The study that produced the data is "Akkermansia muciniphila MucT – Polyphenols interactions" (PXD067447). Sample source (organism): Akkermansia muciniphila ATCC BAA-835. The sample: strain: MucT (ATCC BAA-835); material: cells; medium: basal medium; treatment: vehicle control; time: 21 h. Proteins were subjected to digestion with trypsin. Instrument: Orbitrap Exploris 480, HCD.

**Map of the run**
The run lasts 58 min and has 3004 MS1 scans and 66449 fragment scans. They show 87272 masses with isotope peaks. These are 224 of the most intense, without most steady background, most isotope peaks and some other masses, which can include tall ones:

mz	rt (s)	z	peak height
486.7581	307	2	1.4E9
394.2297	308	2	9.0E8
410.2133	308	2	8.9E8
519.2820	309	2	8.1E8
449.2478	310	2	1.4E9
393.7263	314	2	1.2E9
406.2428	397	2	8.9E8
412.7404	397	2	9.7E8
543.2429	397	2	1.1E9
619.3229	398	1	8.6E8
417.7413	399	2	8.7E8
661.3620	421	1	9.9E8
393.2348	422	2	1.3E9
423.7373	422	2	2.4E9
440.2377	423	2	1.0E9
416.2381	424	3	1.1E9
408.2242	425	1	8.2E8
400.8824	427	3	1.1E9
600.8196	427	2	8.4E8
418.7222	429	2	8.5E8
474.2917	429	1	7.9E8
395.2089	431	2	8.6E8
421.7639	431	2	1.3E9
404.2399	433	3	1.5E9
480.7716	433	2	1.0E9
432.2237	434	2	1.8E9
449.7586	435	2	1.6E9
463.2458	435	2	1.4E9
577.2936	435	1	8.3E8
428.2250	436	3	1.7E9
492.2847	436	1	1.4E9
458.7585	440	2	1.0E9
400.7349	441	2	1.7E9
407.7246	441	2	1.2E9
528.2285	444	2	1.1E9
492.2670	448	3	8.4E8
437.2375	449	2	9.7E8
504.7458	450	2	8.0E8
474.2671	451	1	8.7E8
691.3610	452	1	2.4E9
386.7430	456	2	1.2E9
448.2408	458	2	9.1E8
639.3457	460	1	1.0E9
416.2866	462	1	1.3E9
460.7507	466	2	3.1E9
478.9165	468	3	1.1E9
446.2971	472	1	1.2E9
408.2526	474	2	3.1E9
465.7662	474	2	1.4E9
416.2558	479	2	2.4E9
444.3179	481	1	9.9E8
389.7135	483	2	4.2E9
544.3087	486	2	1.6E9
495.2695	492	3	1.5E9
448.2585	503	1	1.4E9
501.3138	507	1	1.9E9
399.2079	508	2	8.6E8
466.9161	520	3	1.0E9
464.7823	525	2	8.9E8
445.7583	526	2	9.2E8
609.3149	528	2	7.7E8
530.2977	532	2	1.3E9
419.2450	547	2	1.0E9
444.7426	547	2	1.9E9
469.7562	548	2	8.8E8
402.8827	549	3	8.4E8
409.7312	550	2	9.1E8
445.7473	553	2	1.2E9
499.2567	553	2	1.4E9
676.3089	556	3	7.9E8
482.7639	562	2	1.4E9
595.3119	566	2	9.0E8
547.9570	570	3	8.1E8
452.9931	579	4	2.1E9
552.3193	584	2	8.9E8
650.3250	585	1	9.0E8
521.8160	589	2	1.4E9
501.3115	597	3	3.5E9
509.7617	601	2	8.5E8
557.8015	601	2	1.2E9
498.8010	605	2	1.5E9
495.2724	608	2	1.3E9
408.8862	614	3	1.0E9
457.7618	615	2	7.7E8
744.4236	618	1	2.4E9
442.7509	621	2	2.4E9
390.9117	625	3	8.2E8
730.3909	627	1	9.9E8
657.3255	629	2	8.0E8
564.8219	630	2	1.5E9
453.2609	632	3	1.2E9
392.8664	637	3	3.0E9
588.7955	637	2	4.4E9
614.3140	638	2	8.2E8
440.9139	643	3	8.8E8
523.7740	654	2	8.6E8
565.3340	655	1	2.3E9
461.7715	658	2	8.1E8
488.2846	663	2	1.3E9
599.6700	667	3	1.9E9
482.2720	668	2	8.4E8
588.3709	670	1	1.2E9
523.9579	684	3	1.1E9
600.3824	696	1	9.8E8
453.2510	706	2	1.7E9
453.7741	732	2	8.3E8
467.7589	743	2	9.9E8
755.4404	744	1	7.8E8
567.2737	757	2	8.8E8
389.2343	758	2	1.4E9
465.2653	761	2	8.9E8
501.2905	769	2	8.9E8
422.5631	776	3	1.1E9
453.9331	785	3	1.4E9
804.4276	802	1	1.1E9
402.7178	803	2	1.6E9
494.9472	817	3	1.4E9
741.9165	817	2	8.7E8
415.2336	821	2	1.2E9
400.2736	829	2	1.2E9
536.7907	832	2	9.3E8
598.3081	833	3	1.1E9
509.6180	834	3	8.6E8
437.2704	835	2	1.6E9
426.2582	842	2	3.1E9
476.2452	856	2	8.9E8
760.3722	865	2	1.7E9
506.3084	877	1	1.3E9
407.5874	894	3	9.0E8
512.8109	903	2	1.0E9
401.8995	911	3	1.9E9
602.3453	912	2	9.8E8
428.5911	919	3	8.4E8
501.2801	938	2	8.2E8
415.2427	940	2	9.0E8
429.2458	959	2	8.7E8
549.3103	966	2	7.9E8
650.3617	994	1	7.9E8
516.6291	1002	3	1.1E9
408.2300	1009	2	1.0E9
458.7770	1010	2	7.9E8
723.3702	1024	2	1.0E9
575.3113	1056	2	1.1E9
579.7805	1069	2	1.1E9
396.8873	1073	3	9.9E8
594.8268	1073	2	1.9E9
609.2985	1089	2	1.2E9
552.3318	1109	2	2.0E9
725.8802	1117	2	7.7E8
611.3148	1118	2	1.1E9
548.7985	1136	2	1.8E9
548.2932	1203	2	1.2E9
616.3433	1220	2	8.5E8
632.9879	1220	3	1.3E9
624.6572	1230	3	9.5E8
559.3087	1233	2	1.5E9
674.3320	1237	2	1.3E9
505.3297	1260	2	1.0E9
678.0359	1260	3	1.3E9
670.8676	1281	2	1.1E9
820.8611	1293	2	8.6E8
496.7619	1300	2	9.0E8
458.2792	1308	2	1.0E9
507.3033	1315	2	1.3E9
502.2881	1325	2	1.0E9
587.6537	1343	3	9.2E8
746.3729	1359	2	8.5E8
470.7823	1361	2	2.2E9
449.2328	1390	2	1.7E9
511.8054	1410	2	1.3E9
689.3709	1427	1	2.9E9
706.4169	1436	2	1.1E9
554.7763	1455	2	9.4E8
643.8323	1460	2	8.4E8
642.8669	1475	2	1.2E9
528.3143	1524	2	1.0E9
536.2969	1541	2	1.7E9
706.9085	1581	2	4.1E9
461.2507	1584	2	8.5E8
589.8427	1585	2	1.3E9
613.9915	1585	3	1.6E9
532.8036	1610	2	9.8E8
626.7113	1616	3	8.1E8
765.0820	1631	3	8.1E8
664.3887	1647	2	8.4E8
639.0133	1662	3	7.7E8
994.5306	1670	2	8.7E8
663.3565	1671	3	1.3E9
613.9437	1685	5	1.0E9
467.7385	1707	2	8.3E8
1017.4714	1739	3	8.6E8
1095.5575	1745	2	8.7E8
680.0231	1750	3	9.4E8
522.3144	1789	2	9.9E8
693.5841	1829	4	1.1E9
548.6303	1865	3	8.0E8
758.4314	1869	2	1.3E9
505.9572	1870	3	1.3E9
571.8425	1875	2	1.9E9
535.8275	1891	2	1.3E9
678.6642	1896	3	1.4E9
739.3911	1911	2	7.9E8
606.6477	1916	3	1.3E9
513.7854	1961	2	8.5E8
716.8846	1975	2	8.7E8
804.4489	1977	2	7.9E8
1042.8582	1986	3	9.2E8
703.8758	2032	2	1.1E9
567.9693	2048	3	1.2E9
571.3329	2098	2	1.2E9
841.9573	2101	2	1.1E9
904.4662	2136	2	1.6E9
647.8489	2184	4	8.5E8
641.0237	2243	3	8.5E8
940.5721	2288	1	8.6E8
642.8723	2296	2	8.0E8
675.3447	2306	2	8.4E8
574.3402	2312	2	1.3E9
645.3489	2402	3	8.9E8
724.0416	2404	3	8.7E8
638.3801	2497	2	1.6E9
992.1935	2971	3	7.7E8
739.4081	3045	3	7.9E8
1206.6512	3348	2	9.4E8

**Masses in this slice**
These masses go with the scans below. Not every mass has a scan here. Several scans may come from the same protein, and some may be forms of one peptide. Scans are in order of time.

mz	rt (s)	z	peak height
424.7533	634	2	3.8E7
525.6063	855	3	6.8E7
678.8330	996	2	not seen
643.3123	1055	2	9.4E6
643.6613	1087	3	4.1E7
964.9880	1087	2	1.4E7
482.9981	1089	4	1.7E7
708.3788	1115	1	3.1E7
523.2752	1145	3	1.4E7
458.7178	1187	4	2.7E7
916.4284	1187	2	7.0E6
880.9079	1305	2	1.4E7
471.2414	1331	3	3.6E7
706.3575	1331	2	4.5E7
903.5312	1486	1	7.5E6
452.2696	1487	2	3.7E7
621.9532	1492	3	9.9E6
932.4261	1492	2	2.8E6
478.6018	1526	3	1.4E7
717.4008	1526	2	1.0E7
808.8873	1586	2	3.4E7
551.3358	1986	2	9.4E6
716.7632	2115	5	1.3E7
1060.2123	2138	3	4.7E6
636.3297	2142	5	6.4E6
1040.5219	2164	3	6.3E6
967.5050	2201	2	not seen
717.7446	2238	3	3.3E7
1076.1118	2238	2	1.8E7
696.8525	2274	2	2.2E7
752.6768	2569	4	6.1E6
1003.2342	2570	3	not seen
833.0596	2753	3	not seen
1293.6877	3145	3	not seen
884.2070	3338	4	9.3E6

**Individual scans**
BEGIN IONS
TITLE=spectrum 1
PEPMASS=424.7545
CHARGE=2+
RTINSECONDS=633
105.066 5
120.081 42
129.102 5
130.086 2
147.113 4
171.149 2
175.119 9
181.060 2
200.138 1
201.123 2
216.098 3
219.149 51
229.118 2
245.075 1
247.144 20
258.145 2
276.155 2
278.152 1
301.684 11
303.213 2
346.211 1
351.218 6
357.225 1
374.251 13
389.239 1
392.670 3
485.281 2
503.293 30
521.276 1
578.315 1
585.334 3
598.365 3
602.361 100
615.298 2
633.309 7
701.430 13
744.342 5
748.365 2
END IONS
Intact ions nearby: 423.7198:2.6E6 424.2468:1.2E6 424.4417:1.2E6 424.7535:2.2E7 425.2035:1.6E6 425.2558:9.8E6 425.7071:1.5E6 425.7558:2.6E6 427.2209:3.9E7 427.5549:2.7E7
Annotated peaks: 120.081: F immonium, 175.119: y1, 200.138: int. AK, 201.123: int. VE-CO, 219.149: a2, 229.118: int. VE, 247.144: b2, 301.684: y5++, 303.213: y2, 346.211: b3, 351.218: y6++, 357.225: y3-NH3, 374.251: y3, 485.281: y4-H2O, 503.293: y4, 585.334: y5-NH3, 602.361: y5, 701.430: y6
Possible sequences:
- FVVEAKR (0.99)

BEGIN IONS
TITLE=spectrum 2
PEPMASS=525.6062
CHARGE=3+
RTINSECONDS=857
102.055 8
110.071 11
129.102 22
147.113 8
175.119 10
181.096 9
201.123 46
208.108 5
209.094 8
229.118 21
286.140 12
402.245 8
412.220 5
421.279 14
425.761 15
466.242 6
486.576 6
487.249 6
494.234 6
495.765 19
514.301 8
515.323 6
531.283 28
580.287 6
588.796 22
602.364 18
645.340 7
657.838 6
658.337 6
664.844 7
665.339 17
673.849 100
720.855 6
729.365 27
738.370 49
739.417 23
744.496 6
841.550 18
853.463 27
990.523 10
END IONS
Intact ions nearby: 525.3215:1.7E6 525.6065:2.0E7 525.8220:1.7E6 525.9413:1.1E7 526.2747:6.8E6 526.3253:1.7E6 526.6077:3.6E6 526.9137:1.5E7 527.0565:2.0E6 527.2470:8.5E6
Annotated peaks: 102.055: E immonium, 110.071: H immonium, 175.119: y1, 201.123: a2, 229.118: b2, 286.140: b3, 402.245: y3, 466.242: int. HSIQ, 487.249: y8-NH3++, 495.765: y8++, 531.283: y9++, 580.287: y10-NH3++, 588.796: y10++, 602.364: y5, 645.340: y11++, 664.844: y12-H2O++, 665.339: y12-NH3++, 673.849: y12++, 729.365: y13-H2O++, 738.370: y13++, 739.417: y6, 853.463: y7, 990.523: y8
Possible sequences:
- VEGLDAHNHSIQVR (0.50)
- VEGLDAHNHSLQVR (0.50)

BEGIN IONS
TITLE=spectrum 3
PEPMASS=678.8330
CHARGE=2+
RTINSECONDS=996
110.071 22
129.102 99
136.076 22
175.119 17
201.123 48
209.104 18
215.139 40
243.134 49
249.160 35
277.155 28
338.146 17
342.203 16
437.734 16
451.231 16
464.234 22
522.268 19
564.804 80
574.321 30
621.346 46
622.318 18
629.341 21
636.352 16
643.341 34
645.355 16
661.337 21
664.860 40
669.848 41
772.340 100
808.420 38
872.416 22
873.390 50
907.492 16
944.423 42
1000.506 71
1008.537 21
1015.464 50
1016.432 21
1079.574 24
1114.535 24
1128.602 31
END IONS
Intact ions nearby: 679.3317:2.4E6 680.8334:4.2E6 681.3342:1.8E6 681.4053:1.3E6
Annotated peaks: 175.119: y1, 215.139: a2, 243.134: b2, 338.146: y6++, 342.203: b3, 772.340: y7, 873.390: y8, 944.423: y9, 1015.464: y10, 1114.535: y11
Possible sequences:
- EIVAATPC[+71.0371]GPDGR (0.70)

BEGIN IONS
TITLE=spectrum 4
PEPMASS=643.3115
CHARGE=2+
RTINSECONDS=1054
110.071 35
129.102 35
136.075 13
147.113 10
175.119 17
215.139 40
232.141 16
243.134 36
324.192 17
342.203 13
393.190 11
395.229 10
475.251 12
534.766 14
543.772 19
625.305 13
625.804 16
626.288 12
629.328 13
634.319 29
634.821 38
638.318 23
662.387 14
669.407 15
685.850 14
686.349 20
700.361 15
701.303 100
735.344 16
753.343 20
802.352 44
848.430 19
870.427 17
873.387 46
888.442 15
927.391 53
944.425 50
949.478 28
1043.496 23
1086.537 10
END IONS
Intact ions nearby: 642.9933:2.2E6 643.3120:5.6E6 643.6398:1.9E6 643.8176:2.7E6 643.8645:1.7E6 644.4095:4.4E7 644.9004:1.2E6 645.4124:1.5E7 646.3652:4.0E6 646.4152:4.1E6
Annotated peaks: 175.119: y1, 215.139: a2, 232.141: y2, 243.134: b2, 324.192: b3-H2O, 342.203: b3, 395.229: b4-H2O, 701.303: y7, 802.352: y8, 873.387: y9, 927.391: y10-NH3, 944.425: y10, 1043.496: y11
Possible sequences:
- EIVAATPCGPDGR (0.99)
Looks chimeric with: QAHTLNIDMSR [z=2] - 393.190: y3, 735.344: y6, 848.430: y7, 949.478: y8, 1086.537: y9

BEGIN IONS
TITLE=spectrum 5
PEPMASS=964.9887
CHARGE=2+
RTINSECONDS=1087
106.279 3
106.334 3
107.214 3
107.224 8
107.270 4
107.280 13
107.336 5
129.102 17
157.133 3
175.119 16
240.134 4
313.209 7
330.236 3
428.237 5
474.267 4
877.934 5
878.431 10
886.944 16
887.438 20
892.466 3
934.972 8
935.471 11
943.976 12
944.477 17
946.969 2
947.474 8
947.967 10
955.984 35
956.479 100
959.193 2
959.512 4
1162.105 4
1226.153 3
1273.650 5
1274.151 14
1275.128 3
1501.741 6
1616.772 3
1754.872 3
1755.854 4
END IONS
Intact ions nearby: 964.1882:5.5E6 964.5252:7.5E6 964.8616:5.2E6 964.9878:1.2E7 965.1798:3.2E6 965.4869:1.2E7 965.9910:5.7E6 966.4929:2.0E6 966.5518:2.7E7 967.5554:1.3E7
Annotated peaks: 175.119: y1, 313.209: b2, 428.237: b3, 474.267: y4, 877.934: b16++, 878.431: y16-NH3++, 886.944: y16++, 887.438: y16++ 13C, 955.984: parent-H2O++, 956.479: parent-NH3++, 1501.741: y14, 1616.772: y15, 1754.872: b16, 1755.854: y16-NH3
Possible sequences:
- RRDWSGVNAQGVEVAER (0.90)

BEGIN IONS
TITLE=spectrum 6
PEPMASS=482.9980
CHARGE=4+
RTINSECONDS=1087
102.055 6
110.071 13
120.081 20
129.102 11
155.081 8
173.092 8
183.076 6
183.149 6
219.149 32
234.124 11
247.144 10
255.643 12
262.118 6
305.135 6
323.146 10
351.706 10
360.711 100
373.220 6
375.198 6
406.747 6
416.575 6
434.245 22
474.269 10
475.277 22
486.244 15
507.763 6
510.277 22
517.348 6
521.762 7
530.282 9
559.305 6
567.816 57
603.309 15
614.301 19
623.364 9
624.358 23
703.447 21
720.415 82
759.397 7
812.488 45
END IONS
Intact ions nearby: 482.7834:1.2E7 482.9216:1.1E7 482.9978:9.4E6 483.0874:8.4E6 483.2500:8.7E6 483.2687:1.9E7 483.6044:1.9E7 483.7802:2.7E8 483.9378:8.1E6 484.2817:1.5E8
Annotated peaks: 102.055: E immonium, 375.198: y3, 474.269: y4, 486.244: b8++, 521.762: b9++, 603.309: y5, 614.301: b11++, 759.397: y7
Possible sequences:
- RRDWSGVNAQGVEVAER (0.90)
Looks chimeric with: VFPLHTPR [z=2] - 247.144: b2, 373.220: y3, 510.277: y4, 623.364: y5, 720.415: y6

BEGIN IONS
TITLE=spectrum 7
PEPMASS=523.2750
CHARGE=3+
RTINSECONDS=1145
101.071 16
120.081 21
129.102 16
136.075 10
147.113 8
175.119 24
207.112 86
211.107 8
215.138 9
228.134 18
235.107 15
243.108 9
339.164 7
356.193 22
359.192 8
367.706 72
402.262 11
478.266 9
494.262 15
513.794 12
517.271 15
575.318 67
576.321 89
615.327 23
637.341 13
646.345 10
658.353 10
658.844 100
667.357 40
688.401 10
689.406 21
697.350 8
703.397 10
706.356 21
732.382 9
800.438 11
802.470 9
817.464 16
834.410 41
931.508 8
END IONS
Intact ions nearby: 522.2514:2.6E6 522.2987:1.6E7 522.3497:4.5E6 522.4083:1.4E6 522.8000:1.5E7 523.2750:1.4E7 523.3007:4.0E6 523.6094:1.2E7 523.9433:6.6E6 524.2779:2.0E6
Annotated peaks: 101.071: Q immonium, 120.081: F immonium, 175.119: y1, 207.112: a2, 235.107: b2, 359.192: y5-NH3++, 367.706: y5++, 494.262: y12+++, 517.271: parent-H2O+++, 615.327: y10-NH3++, 658.353: y11-H2O++, 658.844: y11-NH3++, 667.357: y11++, 697.350: b12++, 732.382: y12-NH3++, 834.410: b8
Possible sequences:
- SFSGLRADQFQRR (0.90)
Looks chimeric with: LNQLPPYAK [z=2] - 147.113: y1, 228.134: b2, 356.193: b3, 478.266: y4, 575.318: y5, 688.401: y6

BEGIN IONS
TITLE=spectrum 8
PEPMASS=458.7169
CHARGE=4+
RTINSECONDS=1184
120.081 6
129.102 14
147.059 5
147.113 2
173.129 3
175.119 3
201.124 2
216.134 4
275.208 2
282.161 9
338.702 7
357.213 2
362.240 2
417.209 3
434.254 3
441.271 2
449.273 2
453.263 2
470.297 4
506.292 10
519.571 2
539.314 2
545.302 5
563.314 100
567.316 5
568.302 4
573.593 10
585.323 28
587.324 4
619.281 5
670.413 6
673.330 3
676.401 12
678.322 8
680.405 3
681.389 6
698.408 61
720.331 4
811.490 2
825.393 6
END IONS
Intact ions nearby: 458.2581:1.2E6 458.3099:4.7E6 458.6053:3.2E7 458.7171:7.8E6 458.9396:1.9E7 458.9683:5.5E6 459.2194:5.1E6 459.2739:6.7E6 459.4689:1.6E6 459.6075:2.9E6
Annotated peaks: 120.081: F immonium, 175.119: y1, 417.209: b7++, 434.254: y3, 573.593: y13+++, 678.322: y5, 825.393: y6
Possible sequences:
- IYRPSDTC[+71.0371]FDEMKR (0.35)

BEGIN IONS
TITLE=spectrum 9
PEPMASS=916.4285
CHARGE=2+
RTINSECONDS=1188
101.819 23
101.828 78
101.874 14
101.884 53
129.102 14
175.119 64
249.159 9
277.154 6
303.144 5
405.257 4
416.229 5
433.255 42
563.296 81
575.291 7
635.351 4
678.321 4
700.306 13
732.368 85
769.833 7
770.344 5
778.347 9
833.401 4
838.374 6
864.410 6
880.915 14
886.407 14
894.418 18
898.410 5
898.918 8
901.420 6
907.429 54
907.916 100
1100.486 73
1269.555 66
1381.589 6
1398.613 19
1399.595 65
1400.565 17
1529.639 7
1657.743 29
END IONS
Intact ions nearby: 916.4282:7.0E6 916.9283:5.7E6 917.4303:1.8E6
Annotated peaks: 175.119: y1, 249.159: a2, 277.154: b2, 405.257: a3, 416.229: b3-NH3, 433.255: b3, 563.296: y4, 678.321: y5, 700.306: y11++, 732.368: b6, 769.833: y12-NH3++, 778.347: y12++, 907.429: parent-H2O++, 907.916: parent-NH3++, 1100.486: y8, 1269.555: b10, 1399.595: y11, 1529.639: b12, 1657.743: b13
Possible sequences:
- IYRPSDTC[+71.0371]FDEMKR (0.70)

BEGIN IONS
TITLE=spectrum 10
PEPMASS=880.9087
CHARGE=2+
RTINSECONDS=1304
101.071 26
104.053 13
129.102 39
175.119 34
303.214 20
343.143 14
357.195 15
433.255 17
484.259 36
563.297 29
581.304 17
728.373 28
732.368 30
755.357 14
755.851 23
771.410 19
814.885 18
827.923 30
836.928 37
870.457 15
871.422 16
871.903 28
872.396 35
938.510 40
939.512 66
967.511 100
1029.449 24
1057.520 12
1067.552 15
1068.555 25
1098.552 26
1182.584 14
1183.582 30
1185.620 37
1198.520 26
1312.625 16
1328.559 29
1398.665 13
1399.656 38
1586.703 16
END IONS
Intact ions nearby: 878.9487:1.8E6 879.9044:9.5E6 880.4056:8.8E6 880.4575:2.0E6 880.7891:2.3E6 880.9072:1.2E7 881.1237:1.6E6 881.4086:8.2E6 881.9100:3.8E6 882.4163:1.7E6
Annotated peaks: 104.053: M immonium, 175.119: y1, 303.214: y2, 433.255: b3, 563.297: y4, 732.368: b6, 871.903: parent-H2O++, 872.396: parent-NH3++, 1029.449: y8, 1198.520: b10, 1328.559: y11, 1586.703: b13
Possible sequences:
- IYRPSDTCFDEMKR (0.90)
Looks chimeric with: SLAERVQESGKPMKMPPLNAYHR [z=3] - 870.457: y7, 967.511: y8, 1098.552: y9, 1185.620: b11

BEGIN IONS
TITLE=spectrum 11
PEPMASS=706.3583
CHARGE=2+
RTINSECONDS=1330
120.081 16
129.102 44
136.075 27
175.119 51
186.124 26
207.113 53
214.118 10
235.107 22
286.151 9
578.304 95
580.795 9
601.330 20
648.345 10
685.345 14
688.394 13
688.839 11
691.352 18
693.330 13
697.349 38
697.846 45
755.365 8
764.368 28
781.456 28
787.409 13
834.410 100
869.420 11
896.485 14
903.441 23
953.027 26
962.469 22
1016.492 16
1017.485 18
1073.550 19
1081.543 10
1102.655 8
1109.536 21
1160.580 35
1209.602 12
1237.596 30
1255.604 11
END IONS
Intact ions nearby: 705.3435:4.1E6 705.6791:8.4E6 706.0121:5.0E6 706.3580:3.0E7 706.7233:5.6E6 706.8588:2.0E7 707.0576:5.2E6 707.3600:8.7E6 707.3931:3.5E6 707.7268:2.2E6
Relative to scan 7, the neutral mass is about 156.10 Da lighter. Shared peaks include that scan's b2, b8 and y1.
Annotated peaks: 120.081: F immonium, 175.119: y1, 207.113: a2, 235.107: b2, 286.151: y2-NH3, 578.304: y4, 580.795: y10-NH3++, 648.345: b6, 693.330: y5, 697.349: parent-H2O++, 697.846: parent-NH3++, 764.368: y6, 834.410: b8, 903.441: y7-NH3, 962.469: b9, 1073.550: y9-NH3, 1081.543: a10, 1109.536: b10, 1160.580: y10-NH3, 1209.602: a11, 1237.596: b11
Possible sequences:
- SFSGLRADQFQR (0.99)

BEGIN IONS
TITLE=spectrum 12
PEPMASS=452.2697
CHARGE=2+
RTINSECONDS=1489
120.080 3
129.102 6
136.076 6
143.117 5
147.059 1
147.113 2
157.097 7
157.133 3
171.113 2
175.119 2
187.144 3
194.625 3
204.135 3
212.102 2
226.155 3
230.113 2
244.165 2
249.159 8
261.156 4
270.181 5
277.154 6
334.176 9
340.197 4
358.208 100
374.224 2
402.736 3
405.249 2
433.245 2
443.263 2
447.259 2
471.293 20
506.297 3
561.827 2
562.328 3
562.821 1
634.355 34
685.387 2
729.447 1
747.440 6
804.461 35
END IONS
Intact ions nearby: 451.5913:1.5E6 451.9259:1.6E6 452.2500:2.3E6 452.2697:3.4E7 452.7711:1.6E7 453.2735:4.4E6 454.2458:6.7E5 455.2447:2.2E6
Annotated peaks: 129.102: a2, 136.076: Y immonium, 143.117: int. GI-CO, 147.113: y1, 157.097: b2, 171.113: int. GI, 204.135: y2, 212.102: int. PGG, 249.159: int. IY-CO, 261.156: y3, 270.181: b3, 277.154: int. IY, 334.176: int. GIY, 340.197: y4-H2O, 358.208: y4, 374.224: y7++, 402.736: y8++, 405.249: a4, 433.245: b4, 443.263: parent-H2O++, 447.259: int. GIYI, 471.293: y5, 634.355: y6, 747.440: y7, 804.461: y8
Possible sequences:
- VGIYIPGGK (0.99)

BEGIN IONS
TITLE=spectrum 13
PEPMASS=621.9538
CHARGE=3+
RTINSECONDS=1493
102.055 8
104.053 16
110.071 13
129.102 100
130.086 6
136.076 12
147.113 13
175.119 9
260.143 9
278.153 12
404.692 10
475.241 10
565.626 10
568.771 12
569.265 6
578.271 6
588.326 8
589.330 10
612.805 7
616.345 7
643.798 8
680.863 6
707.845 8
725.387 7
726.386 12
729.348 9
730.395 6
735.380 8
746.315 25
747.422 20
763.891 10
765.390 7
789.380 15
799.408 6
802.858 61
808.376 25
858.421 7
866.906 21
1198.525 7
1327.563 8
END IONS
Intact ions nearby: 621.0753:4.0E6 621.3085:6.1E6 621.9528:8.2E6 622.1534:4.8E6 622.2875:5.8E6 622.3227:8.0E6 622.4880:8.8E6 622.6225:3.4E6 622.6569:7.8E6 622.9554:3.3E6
Annotated peaks: 102.055: E immonium, 104.053: M immonium, 129.102: y1-H2O, 130.086: y1-NH3, 136.076: Y immonium, 147.113: y1, 260.143: b2, 278.153: y2, 578.271: y14+++, 746.315: y12++, 802.858: y13++, 866.906: y14++
Possible sequences:
- MKIYRPSDTCFDEMK (0.90)

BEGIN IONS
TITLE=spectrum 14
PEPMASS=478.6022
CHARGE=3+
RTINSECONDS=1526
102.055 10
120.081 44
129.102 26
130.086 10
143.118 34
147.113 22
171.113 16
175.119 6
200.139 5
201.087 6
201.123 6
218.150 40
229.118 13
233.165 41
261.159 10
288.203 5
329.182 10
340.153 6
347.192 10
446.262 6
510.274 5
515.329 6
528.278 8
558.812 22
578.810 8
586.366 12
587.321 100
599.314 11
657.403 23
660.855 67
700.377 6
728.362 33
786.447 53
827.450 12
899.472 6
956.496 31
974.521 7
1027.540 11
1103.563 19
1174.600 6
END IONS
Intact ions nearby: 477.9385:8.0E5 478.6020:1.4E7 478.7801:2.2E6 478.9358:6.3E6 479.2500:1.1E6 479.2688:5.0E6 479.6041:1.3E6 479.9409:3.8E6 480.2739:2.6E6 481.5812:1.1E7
Annotated peaks: 102.055: E immonium, 120.081: F immonium, 129.102: y1-H2O, 130.086: y1-NH3, 147.113: y1, 200.139: y2-H2O, 201.087: int. EA, 201.123: y2-NH3, 218.150: y2, 229.118: int. VE, 233.165: a2, 261.159: b2, 329.182: y3-H2O, 347.192: y3, 446.262: y4, 558.812: y10++, 578.810: y11-NH3++, 587.321: y11++, 660.855: y12++
Possible sequences:
- IFGPGNRFVVEAK (0.99)

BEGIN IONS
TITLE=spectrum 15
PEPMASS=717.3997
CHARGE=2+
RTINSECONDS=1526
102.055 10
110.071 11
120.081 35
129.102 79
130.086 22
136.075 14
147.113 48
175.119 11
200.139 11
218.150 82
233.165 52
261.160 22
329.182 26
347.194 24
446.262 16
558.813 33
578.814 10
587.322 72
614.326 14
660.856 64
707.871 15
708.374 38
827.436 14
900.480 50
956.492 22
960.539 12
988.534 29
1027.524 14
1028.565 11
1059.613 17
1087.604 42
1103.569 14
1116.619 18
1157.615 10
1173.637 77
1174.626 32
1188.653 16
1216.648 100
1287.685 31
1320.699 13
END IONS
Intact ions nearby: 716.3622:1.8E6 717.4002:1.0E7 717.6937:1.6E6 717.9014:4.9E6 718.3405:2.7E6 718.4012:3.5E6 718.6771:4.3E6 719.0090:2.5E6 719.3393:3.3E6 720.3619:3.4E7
Same neutral mass as scan 14, in a different charge state and at about the same time. Shared peaks include scan 14's b2, y1, y2, y3, y4, y10++, y11++ and y12++.
Annotated peaks: 102.055: E immonium, 120.081: F immonium, 129.102: y1-H2O, 130.086: y1-NH3, 147.113: y1, 200.139: y2-H2O, 218.150: y2, 233.165: a2, 261.160: b2, 329.182: y3-H2O, 347.194: y3, 446.262: y4, 558.813: y10++, 578.814: y11-NH3++, 587.322: y11++, 660.856: y12++, 960.539: a9, 988.534: b9, 1059.613: a10, 1087.604: b10, 1116.619: y10, 1173.637: y11, 1188.653: a11, 1216.648: b11, 1287.685: b12, 1320.699: y12
Possible sequences:
- IFGPGNRFVVEAK (0.99)

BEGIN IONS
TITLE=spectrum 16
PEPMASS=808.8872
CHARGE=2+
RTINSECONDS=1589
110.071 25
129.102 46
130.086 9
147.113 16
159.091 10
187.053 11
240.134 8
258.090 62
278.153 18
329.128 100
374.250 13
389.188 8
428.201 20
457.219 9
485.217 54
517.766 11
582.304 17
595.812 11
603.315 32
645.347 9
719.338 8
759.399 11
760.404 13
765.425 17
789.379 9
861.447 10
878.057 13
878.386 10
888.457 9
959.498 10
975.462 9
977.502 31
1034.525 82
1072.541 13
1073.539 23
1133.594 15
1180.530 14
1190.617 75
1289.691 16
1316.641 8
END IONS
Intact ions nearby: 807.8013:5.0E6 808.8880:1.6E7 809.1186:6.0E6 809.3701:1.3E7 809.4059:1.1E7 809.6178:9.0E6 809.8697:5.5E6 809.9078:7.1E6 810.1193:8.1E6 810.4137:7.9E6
Annotated peaks: 159.091: W immonium, 603.315: y5, 759.399: y7, 1072.541: y10
Possible sequences:
- DWSGVNAQGVEVAER (0.60)
Looks chimeric with: VEDRTFICSEKEEDAGPTNHWADPVEMK [z=4] - 147.113: y1, 278.153: y2, 789.379: y7, 861.447: b7, 975.462: y8, 1180.530: b10

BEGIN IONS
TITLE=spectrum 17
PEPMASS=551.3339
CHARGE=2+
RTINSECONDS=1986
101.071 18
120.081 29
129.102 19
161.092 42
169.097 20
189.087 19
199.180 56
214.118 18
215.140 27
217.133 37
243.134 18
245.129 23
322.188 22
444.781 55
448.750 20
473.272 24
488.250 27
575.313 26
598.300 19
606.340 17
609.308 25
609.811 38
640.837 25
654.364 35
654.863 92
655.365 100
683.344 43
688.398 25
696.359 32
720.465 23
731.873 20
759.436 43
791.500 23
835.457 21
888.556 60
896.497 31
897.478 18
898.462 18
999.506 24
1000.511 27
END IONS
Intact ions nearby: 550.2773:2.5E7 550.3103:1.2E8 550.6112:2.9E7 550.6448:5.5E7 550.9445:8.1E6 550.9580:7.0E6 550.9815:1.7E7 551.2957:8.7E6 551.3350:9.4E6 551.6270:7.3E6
Annotated peaks: 129.102: y1-H2O, 214.118: b2, 444.781: y8++, 720.465: y6, 791.500: y7, 888.556: y8
Possible sequences:
- VNPALLYALK (0.90)
Looks chimeric with: LEQPTWHALAESLR [z=3] - 243.134: b2, 575.313: y5, 688.398: y6, 759.436: y7, 896.497: y8

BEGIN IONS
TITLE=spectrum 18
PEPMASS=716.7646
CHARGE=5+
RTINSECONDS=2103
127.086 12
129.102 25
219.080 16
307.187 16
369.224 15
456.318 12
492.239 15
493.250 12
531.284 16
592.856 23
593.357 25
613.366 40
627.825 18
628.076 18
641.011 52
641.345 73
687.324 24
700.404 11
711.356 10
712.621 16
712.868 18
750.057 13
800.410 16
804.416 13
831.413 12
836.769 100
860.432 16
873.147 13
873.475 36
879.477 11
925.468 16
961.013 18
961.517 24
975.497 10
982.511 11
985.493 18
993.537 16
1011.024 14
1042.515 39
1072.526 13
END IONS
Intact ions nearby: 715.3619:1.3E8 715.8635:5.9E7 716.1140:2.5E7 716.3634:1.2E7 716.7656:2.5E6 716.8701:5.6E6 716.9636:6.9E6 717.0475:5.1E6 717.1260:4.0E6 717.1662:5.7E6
Annotated peaks: 492.239: b9-H2O++, 531.284: y9++, 687.324: b6, 750.057: y20+++, 800.410: b7, 804.416: y21+++, 836.769: y22+++, 860.432: y23+++, 1072.526: b10
Possible sequences:
- MNRDAVLNSAPYVAEFARVEGLDAHNHSIQVR (0.30)
- MDRNAVLNSAPYVAEFARVEGLDAHNHSIQVR (0.30)
Looks chimeric with: KITIPDPNNIGPMTTWPPR [z=3] - 369.224: y3, 456.318: b4, 985.493: y8, 993.537: b9, 1042.515: y9

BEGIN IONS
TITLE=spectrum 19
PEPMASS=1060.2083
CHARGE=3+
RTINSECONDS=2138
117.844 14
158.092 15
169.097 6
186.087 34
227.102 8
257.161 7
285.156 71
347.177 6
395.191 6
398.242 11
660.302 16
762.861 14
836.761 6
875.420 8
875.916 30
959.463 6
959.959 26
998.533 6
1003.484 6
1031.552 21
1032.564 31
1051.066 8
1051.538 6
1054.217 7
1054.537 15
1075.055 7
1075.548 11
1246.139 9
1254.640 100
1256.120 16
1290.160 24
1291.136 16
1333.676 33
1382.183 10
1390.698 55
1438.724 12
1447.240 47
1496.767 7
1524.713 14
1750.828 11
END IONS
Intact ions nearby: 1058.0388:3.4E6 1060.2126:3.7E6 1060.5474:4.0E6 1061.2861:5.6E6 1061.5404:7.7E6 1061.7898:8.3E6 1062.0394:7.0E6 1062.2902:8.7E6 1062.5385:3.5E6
Annotated peaks: 158.092: a2, 169.097: int. AP, 186.087: b2, 257.161: a3, 285.156: b3, 398.242: b4, 1075.055: y19++, 1075.548: y19++ 13C, 1254.640: y22++, 1290.160: y23++, 1333.676: y24++, 1382.183: y25-NH3++, 1390.698: y25++, 1438.724: y26-NH3++, 1447.240: y26++, 1496.767: y27++
Possible sequences:
- NAVLNSAPYVAEFARVEGLDAHNHSIQVR with an M+1 precursor (0.90)

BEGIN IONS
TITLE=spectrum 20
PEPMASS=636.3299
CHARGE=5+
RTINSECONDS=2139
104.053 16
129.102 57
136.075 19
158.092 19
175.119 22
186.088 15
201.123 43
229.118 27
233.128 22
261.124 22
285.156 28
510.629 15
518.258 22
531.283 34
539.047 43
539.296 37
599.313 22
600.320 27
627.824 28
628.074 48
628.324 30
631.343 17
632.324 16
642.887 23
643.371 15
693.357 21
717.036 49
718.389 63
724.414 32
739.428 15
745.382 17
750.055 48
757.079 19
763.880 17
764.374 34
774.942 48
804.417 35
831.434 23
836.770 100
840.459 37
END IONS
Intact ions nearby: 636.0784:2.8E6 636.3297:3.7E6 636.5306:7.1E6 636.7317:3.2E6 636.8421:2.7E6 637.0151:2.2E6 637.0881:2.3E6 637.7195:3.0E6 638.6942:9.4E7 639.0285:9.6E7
Annotated peaks: 136.075: Y immonium, 158.092: a2, 175.119: y1, 186.088: b2, 285.156: b3, 531.283: y9++, 599.313: b6, 693.357: y18+++, 717.036: y19+++, 739.428: y6, 750.055: y20+++, 804.417: y21+++, 836.770: y22+++
Possible sequences:
- NAVLNSAPYVAEFARVEGLDAHNHSIQVR (0.90)

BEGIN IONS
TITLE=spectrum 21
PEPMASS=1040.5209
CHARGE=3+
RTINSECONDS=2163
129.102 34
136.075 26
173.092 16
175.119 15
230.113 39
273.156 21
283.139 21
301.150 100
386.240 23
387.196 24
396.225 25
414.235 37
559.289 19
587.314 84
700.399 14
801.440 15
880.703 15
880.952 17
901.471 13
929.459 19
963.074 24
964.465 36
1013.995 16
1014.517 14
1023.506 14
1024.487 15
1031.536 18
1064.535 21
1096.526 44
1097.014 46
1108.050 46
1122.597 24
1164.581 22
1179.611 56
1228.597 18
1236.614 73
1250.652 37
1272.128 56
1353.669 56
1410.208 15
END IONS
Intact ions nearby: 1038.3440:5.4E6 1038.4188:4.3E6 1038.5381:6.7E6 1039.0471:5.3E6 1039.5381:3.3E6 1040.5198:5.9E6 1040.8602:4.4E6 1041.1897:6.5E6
Annotated peaks: 129.102: y1-H2O, 136.075: Y immonium, 173.092: b2, 230.113: b3, 273.156: a4, 283.139: b4-H2O, 301.150: b4, 386.240: a5, 396.225: b5-H2O, 414.235: b5, 559.289: b6-H2O, 587.314: y7, 700.399: y8, 801.440: y9, 964.465: y20++, 1013.995: y21++, 1064.535: y22++, 1108.050: y23++, 1122.597: y12, 1164.581: y24++, 1179.611: y13, 1236.614: y26++, 1250.652: y14, 1272.128: y27++, 1353.669: y28++, 1410.208: y29++
Possible sequences:
- TAGAIYAGSLSTVAC[+71.0371]GDFLAGPSHTLPTGGAGK (0.65)

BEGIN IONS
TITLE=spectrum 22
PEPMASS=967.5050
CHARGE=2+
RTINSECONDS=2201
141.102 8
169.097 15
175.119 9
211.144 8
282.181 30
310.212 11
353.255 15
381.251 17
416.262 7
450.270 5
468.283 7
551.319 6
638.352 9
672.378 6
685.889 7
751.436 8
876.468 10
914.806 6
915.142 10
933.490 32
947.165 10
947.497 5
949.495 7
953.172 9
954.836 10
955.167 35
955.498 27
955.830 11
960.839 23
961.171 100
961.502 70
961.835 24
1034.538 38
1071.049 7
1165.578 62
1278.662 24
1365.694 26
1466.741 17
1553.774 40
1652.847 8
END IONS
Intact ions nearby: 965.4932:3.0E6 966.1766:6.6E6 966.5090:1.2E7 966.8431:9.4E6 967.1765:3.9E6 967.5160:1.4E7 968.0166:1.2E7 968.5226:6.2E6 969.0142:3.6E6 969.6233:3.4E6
Annotated peaks: 141.102: a2, 169.097: b2, 175.119: y1, 211.144: int. PL, 282.181: b3, 310.212: int. PLV, 353.255: a4, 381.251: b4, 450.270: b5-H2O, 468.283: b5, 551.319: b6-H2O, 638.352: b7-H2O, 672.378: y7, 751.436: b8-H2O, 876.468: y9, 933.490: y10, 1034.538: y11, 1165.578: y12, 1278.662: y13, 1365.694: y14, 1466.741: y15, 1553.774: y16, 1652.847: y17
Possible sequences:
- APLVSTSIMTGGFAQAAGVR (0.90)

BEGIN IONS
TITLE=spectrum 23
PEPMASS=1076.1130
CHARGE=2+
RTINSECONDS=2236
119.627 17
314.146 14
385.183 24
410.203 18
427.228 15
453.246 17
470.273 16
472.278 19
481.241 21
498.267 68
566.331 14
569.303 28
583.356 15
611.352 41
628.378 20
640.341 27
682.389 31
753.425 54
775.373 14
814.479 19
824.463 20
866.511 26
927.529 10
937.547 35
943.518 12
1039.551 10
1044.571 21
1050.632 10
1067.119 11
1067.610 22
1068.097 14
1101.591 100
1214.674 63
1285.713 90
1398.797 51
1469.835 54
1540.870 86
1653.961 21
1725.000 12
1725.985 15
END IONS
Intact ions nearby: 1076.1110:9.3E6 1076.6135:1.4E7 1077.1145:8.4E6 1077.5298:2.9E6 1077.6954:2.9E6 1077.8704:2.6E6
Annotated peaks: 314.146: int. GGAQ, 410.203: b5-NH3, 427.228: b5, 470.273: a6, 472.278: y4, 481.241: b6-NH3, 498.267: b6, 583.356: a7, 611.352: b7, 628.378: y5, 682.389: b8, 753.425: b9, 814.479: y7, 866.511: b10, 937.547: b11, 943.518: y8, 1044.571: y9, 1050.632: b12, 1101.591: y10, 1214.674: y11, 1285.713: y12, 1398.797: y13, 1469.835: y14, 1540.870: y15, 1653.961: y16, 1725.000: y17
Possible sequences:
- IGGAQAIAALALGTESVRPVEK (0.99)

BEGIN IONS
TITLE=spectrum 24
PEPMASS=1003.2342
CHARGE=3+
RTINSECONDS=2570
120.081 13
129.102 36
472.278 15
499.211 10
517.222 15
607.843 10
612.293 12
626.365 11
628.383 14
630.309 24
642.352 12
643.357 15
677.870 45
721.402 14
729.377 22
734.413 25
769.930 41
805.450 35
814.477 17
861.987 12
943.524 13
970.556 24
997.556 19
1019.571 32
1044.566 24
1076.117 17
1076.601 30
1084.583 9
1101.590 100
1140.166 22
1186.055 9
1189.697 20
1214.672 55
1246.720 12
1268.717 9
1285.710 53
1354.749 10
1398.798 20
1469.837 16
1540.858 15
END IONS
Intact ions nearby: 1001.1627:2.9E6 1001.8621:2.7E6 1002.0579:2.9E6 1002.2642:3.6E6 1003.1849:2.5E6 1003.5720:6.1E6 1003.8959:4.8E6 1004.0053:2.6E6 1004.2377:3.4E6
Relative to scan 23, the neutral mass is about 856.47 Da heavier. The peaks in common include that scan's y8, y9, y10, y11, y12, y13, y14 and y15. Moved by the same mass: scan 23's b6 to 1354.749 (b15 here).
Annotated peaks: 129.102: y1-H2O, 472.278: y4, 499.211: b6-H2O, 517.222: b6, 607.843: y11++, 612.293: b7-H2O, 628.383: y5, 630.309: b7, 642.352: b14++, 643.357: y12++, 677.870: b15++, 729.377: b8, 734.413: b16++, 769.930: b17++, 805.450: b18++, 814.477: y7, 861.987: b19++, 943.524: y8, 970.556: b10, 997.556: parent-NH3+++, 1019.571: y21++, 1044.566: y9, 1076.117: y22++, 1101.590: y10, 1140.166: y23++, 1189.697: y24++, 1214.672: y11, 1268.717: b27++, 1285.710: y12, 1354.749: b15, 1398.798: y13, 1469.837: y14, 1540.858: y15
Possible sequences:
- ASGATEIVKIGGAQAIAALALGTESVRPVEK (0.99)

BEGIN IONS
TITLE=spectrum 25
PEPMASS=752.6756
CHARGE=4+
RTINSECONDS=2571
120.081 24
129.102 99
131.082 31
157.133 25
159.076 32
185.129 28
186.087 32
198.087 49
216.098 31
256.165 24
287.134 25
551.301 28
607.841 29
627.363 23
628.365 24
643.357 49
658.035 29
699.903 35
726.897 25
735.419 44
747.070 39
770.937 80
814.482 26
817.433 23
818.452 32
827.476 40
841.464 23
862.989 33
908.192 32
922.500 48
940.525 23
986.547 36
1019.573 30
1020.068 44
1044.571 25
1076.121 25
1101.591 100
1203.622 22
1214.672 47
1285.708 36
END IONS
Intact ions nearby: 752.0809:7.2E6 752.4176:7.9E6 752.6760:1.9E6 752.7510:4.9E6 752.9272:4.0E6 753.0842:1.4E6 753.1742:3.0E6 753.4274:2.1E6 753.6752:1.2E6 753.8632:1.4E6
Same neutral mass as scan 24, in a different charge state and at about the same time. Recurring here: scan 24's y9, y10, y11, y11++, y12, y12++, y21++ and y22++.
Annotated peaks: 129.102: y1-H2O, 131.082: a2, 157.133: int. AI-CO, 159.076: b2, 185.129: int. AI, 186.087: int. GGA, 198.087: b3-H2O, 216.098: b3, 256.165: int. AIA, 287.134: b4, 551.301: y10++, 607.841: y11++, 643.357: y12++, 699.903: y13++, 726.897: y14-NH3++, 735.419: y14++, 770.937: y15++, 814.482: y7, 827.476: y16++, 862.989: y17++, 1019.573: y21++, 1020.068: y21++ 13C, 1044.571: y9, 1076.121: y22++, 1101.591: y10, 1214.672: y11, 1285.708: y12
Possible sequences:
- ASGATEIVKIGGAQAIAALALGTESVRPVEK (0.99)

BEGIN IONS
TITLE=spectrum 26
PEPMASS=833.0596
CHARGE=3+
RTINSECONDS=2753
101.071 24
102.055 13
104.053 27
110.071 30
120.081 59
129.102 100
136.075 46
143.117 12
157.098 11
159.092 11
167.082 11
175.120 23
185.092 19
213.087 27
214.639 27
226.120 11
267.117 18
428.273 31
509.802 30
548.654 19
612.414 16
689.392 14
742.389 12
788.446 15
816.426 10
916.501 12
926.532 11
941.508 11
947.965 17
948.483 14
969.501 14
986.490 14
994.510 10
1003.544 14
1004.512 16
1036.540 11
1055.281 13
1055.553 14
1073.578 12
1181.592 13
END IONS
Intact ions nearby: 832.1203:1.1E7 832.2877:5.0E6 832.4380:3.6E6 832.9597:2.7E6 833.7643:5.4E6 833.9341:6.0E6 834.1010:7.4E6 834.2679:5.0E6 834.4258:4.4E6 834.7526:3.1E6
Annotated peaks: nothing assigned
Possible sequences: not identified

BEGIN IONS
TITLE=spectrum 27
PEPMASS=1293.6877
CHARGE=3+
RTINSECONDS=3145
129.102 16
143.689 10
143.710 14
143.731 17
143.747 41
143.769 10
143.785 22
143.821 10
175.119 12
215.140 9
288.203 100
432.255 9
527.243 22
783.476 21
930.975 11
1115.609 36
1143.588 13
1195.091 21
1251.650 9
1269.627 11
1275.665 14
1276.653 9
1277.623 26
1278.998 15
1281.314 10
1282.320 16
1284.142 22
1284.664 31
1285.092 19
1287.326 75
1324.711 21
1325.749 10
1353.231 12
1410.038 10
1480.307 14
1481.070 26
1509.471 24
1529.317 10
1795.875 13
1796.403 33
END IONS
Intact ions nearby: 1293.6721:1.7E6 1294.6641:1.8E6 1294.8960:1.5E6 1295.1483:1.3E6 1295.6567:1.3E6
Annotated peaks: nothing assigned
Possible sequences: unknown

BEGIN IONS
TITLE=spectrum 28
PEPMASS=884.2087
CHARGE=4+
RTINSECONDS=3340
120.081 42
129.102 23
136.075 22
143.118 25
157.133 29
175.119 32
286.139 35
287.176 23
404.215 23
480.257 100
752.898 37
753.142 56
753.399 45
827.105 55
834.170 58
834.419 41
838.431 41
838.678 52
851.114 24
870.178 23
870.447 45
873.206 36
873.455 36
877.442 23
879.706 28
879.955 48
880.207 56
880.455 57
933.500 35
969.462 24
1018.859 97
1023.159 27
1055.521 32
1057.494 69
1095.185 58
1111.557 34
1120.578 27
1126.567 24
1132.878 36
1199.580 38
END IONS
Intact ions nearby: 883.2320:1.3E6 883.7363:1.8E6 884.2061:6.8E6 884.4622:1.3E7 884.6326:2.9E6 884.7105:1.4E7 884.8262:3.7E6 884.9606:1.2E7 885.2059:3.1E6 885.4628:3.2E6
Annotated peaks: 120.081: F immonium, 136.075: Y immonium, 157.133: a2, 175.119: y1, 480.257: y4, 827.105: b23+++, 851.114: y23+++, 879.706: parent-H2O++++, 879.955: parent-NH3++++, 880.207: parent-NH3++++ 13C, 880.455: parent-NH3++++ 13C2, 933.500: b17++, 1018.859: b28+++, 1055.521: y9, 1120.578: b31+++
Possible sequences:
- ALPEDSVRDTVNAIIRDVSVRGDEALFDYAAR (0.60)

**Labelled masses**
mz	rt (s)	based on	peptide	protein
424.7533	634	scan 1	FVVEAKR	Histidinol dehydrogenase (B2UMH6)
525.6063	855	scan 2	VEGLDAHNHSIQVR (I or L uncertain)	Histidinol dehydrogenase (B2UMH6)
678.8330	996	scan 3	EIVAATPC[+71.0371]GPDGR (uncertain)	Histidinol dehydrogenase (B2UMH6), if the peptide is right
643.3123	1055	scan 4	EIVAATPCGPDGR	Histidinol dehydrogenase (B2UMH6)
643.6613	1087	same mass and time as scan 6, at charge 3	RRDWSGVNAQGVEVAER	Histidinol dehydrogenase (B2UMH6)
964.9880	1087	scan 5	RRDWSGVNAQGVEVAER	Histidinol dehydrogenase (B2UMH6)
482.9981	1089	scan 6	RRDWSGVNAQGVEVAER	Histidinol dehydrogenase (B2UMH6)
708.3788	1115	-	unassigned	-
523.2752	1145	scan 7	SFSGLRADQFQRR	Histidinol dehydrogenase (B2UMH6)
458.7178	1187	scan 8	IYRPSDTC[+71.0371]FDEMKR (only a guess)	Histidinol dehydrogenase (B2UMH6), if the peptide is right
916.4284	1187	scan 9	IYRPSDTC[+71.0371]FDEMKR (uncertain)	Histidinol dehydrogenase (B2UMH6), if the peptide is right
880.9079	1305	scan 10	IYRPSDTCFDEMKR	Histidinol dehydrogenase (B2UMH6)
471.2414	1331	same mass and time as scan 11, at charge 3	SFSGLRADQFQR	Histidinol dehydrogenase (B2UMH6)
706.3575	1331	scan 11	SFSGLRADQFQR	Histidinol dehydrogenase (B2UMH6)
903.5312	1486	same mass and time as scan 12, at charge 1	VGIYIPGGK	Histidinol dehydrogenase (B2UMH6)
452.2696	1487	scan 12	VGIYIPGGK	Histidinol dehydrogenase (B2UMH6)
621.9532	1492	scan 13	MKIYRPSDTCFDEMK	Histidinol dehydrogenase (B2UMH6)
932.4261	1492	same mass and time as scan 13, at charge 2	MKIYRPSDTCFDEMK	Histidinol dehydrogenase (B2UMH6)
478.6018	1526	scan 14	IFGPGNRFVVEAK	Histidinol dehydrogenase (B2UMH6)
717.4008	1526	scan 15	IFGPGNRFVVEAK	Histidinol dehydrogenase (B2UMH6)
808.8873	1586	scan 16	DWSGVNAQGVEVAER (uncertain)	Histidinol dehydrogenase (B2UMH6), if the peptide is right
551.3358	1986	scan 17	VNPALLYALK	Histidinol dehydrogenase (B2UMH6)
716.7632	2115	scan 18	MNRDAVLNSAPYVAEFARVEGLDAHNHSIQVR (only a guess)	-
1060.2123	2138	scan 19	NAVLNSAPYVAEFARVEGLDAHNHSIQVR with an M+1 precursor	Histidinol dehydrogenase (B2UMH6)
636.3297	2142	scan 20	NAVLNSAPYVAEFARVEGLDAHNHSIQVR	Histidinol dehydrogenase (B2UMH6)
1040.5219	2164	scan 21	TAGAIYAGSLSTVAC[+71.0371]GDFLAGPSHTLPTGGAGK (uncertain)	Histidinol dehydrogenase (B2UMH6), if the peptide is right
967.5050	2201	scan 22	APLVSTSIMTGGFAQAAGVR	Histidinol dehydrogenase (B2UMH6)
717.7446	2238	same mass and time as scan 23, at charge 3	IGGAQAIAALALGTESVRPVEK	Histidinol dehydrogenase (B2UMH6)
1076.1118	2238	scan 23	IGGAQAIAALALGTESVRPVEK	Histidinol dehydrogenase (B2UMH6)
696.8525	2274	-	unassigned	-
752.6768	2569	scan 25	ASGATEIVKIGGAQAIAALALGTESVRPVEK	Histidinol dehydrogenase (B2UMH6)
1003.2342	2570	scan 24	ASGATEIVKIGGAQAIAALALGTESVRPVEK	Histidinol dehydrogenase (B2UMH6)
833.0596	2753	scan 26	unassigned	-
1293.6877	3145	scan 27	unassigned	-
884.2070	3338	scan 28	ALPEDSVRDTVNAIIRDVSVRGDEALFDYAAR (uncertain)	Histidinol dehydrogenase (B2UMH6), if the peptide is right

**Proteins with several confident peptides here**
- Scans 1, 2, 4, 5, 6, 7, 10, 11, 12, 13, 14, 15, 17, 19, 20, 22, 23, 24 and 25: 15 peptides of Histidinol dehydrogenase (Amuc_1714, B2UMH6). These scans cover residues 1-16, 102-118, 125-221, 377-389 and 398-426 of its 432 residues. Scans 3, 8, 9, 16, 21 and 28 may belong here too.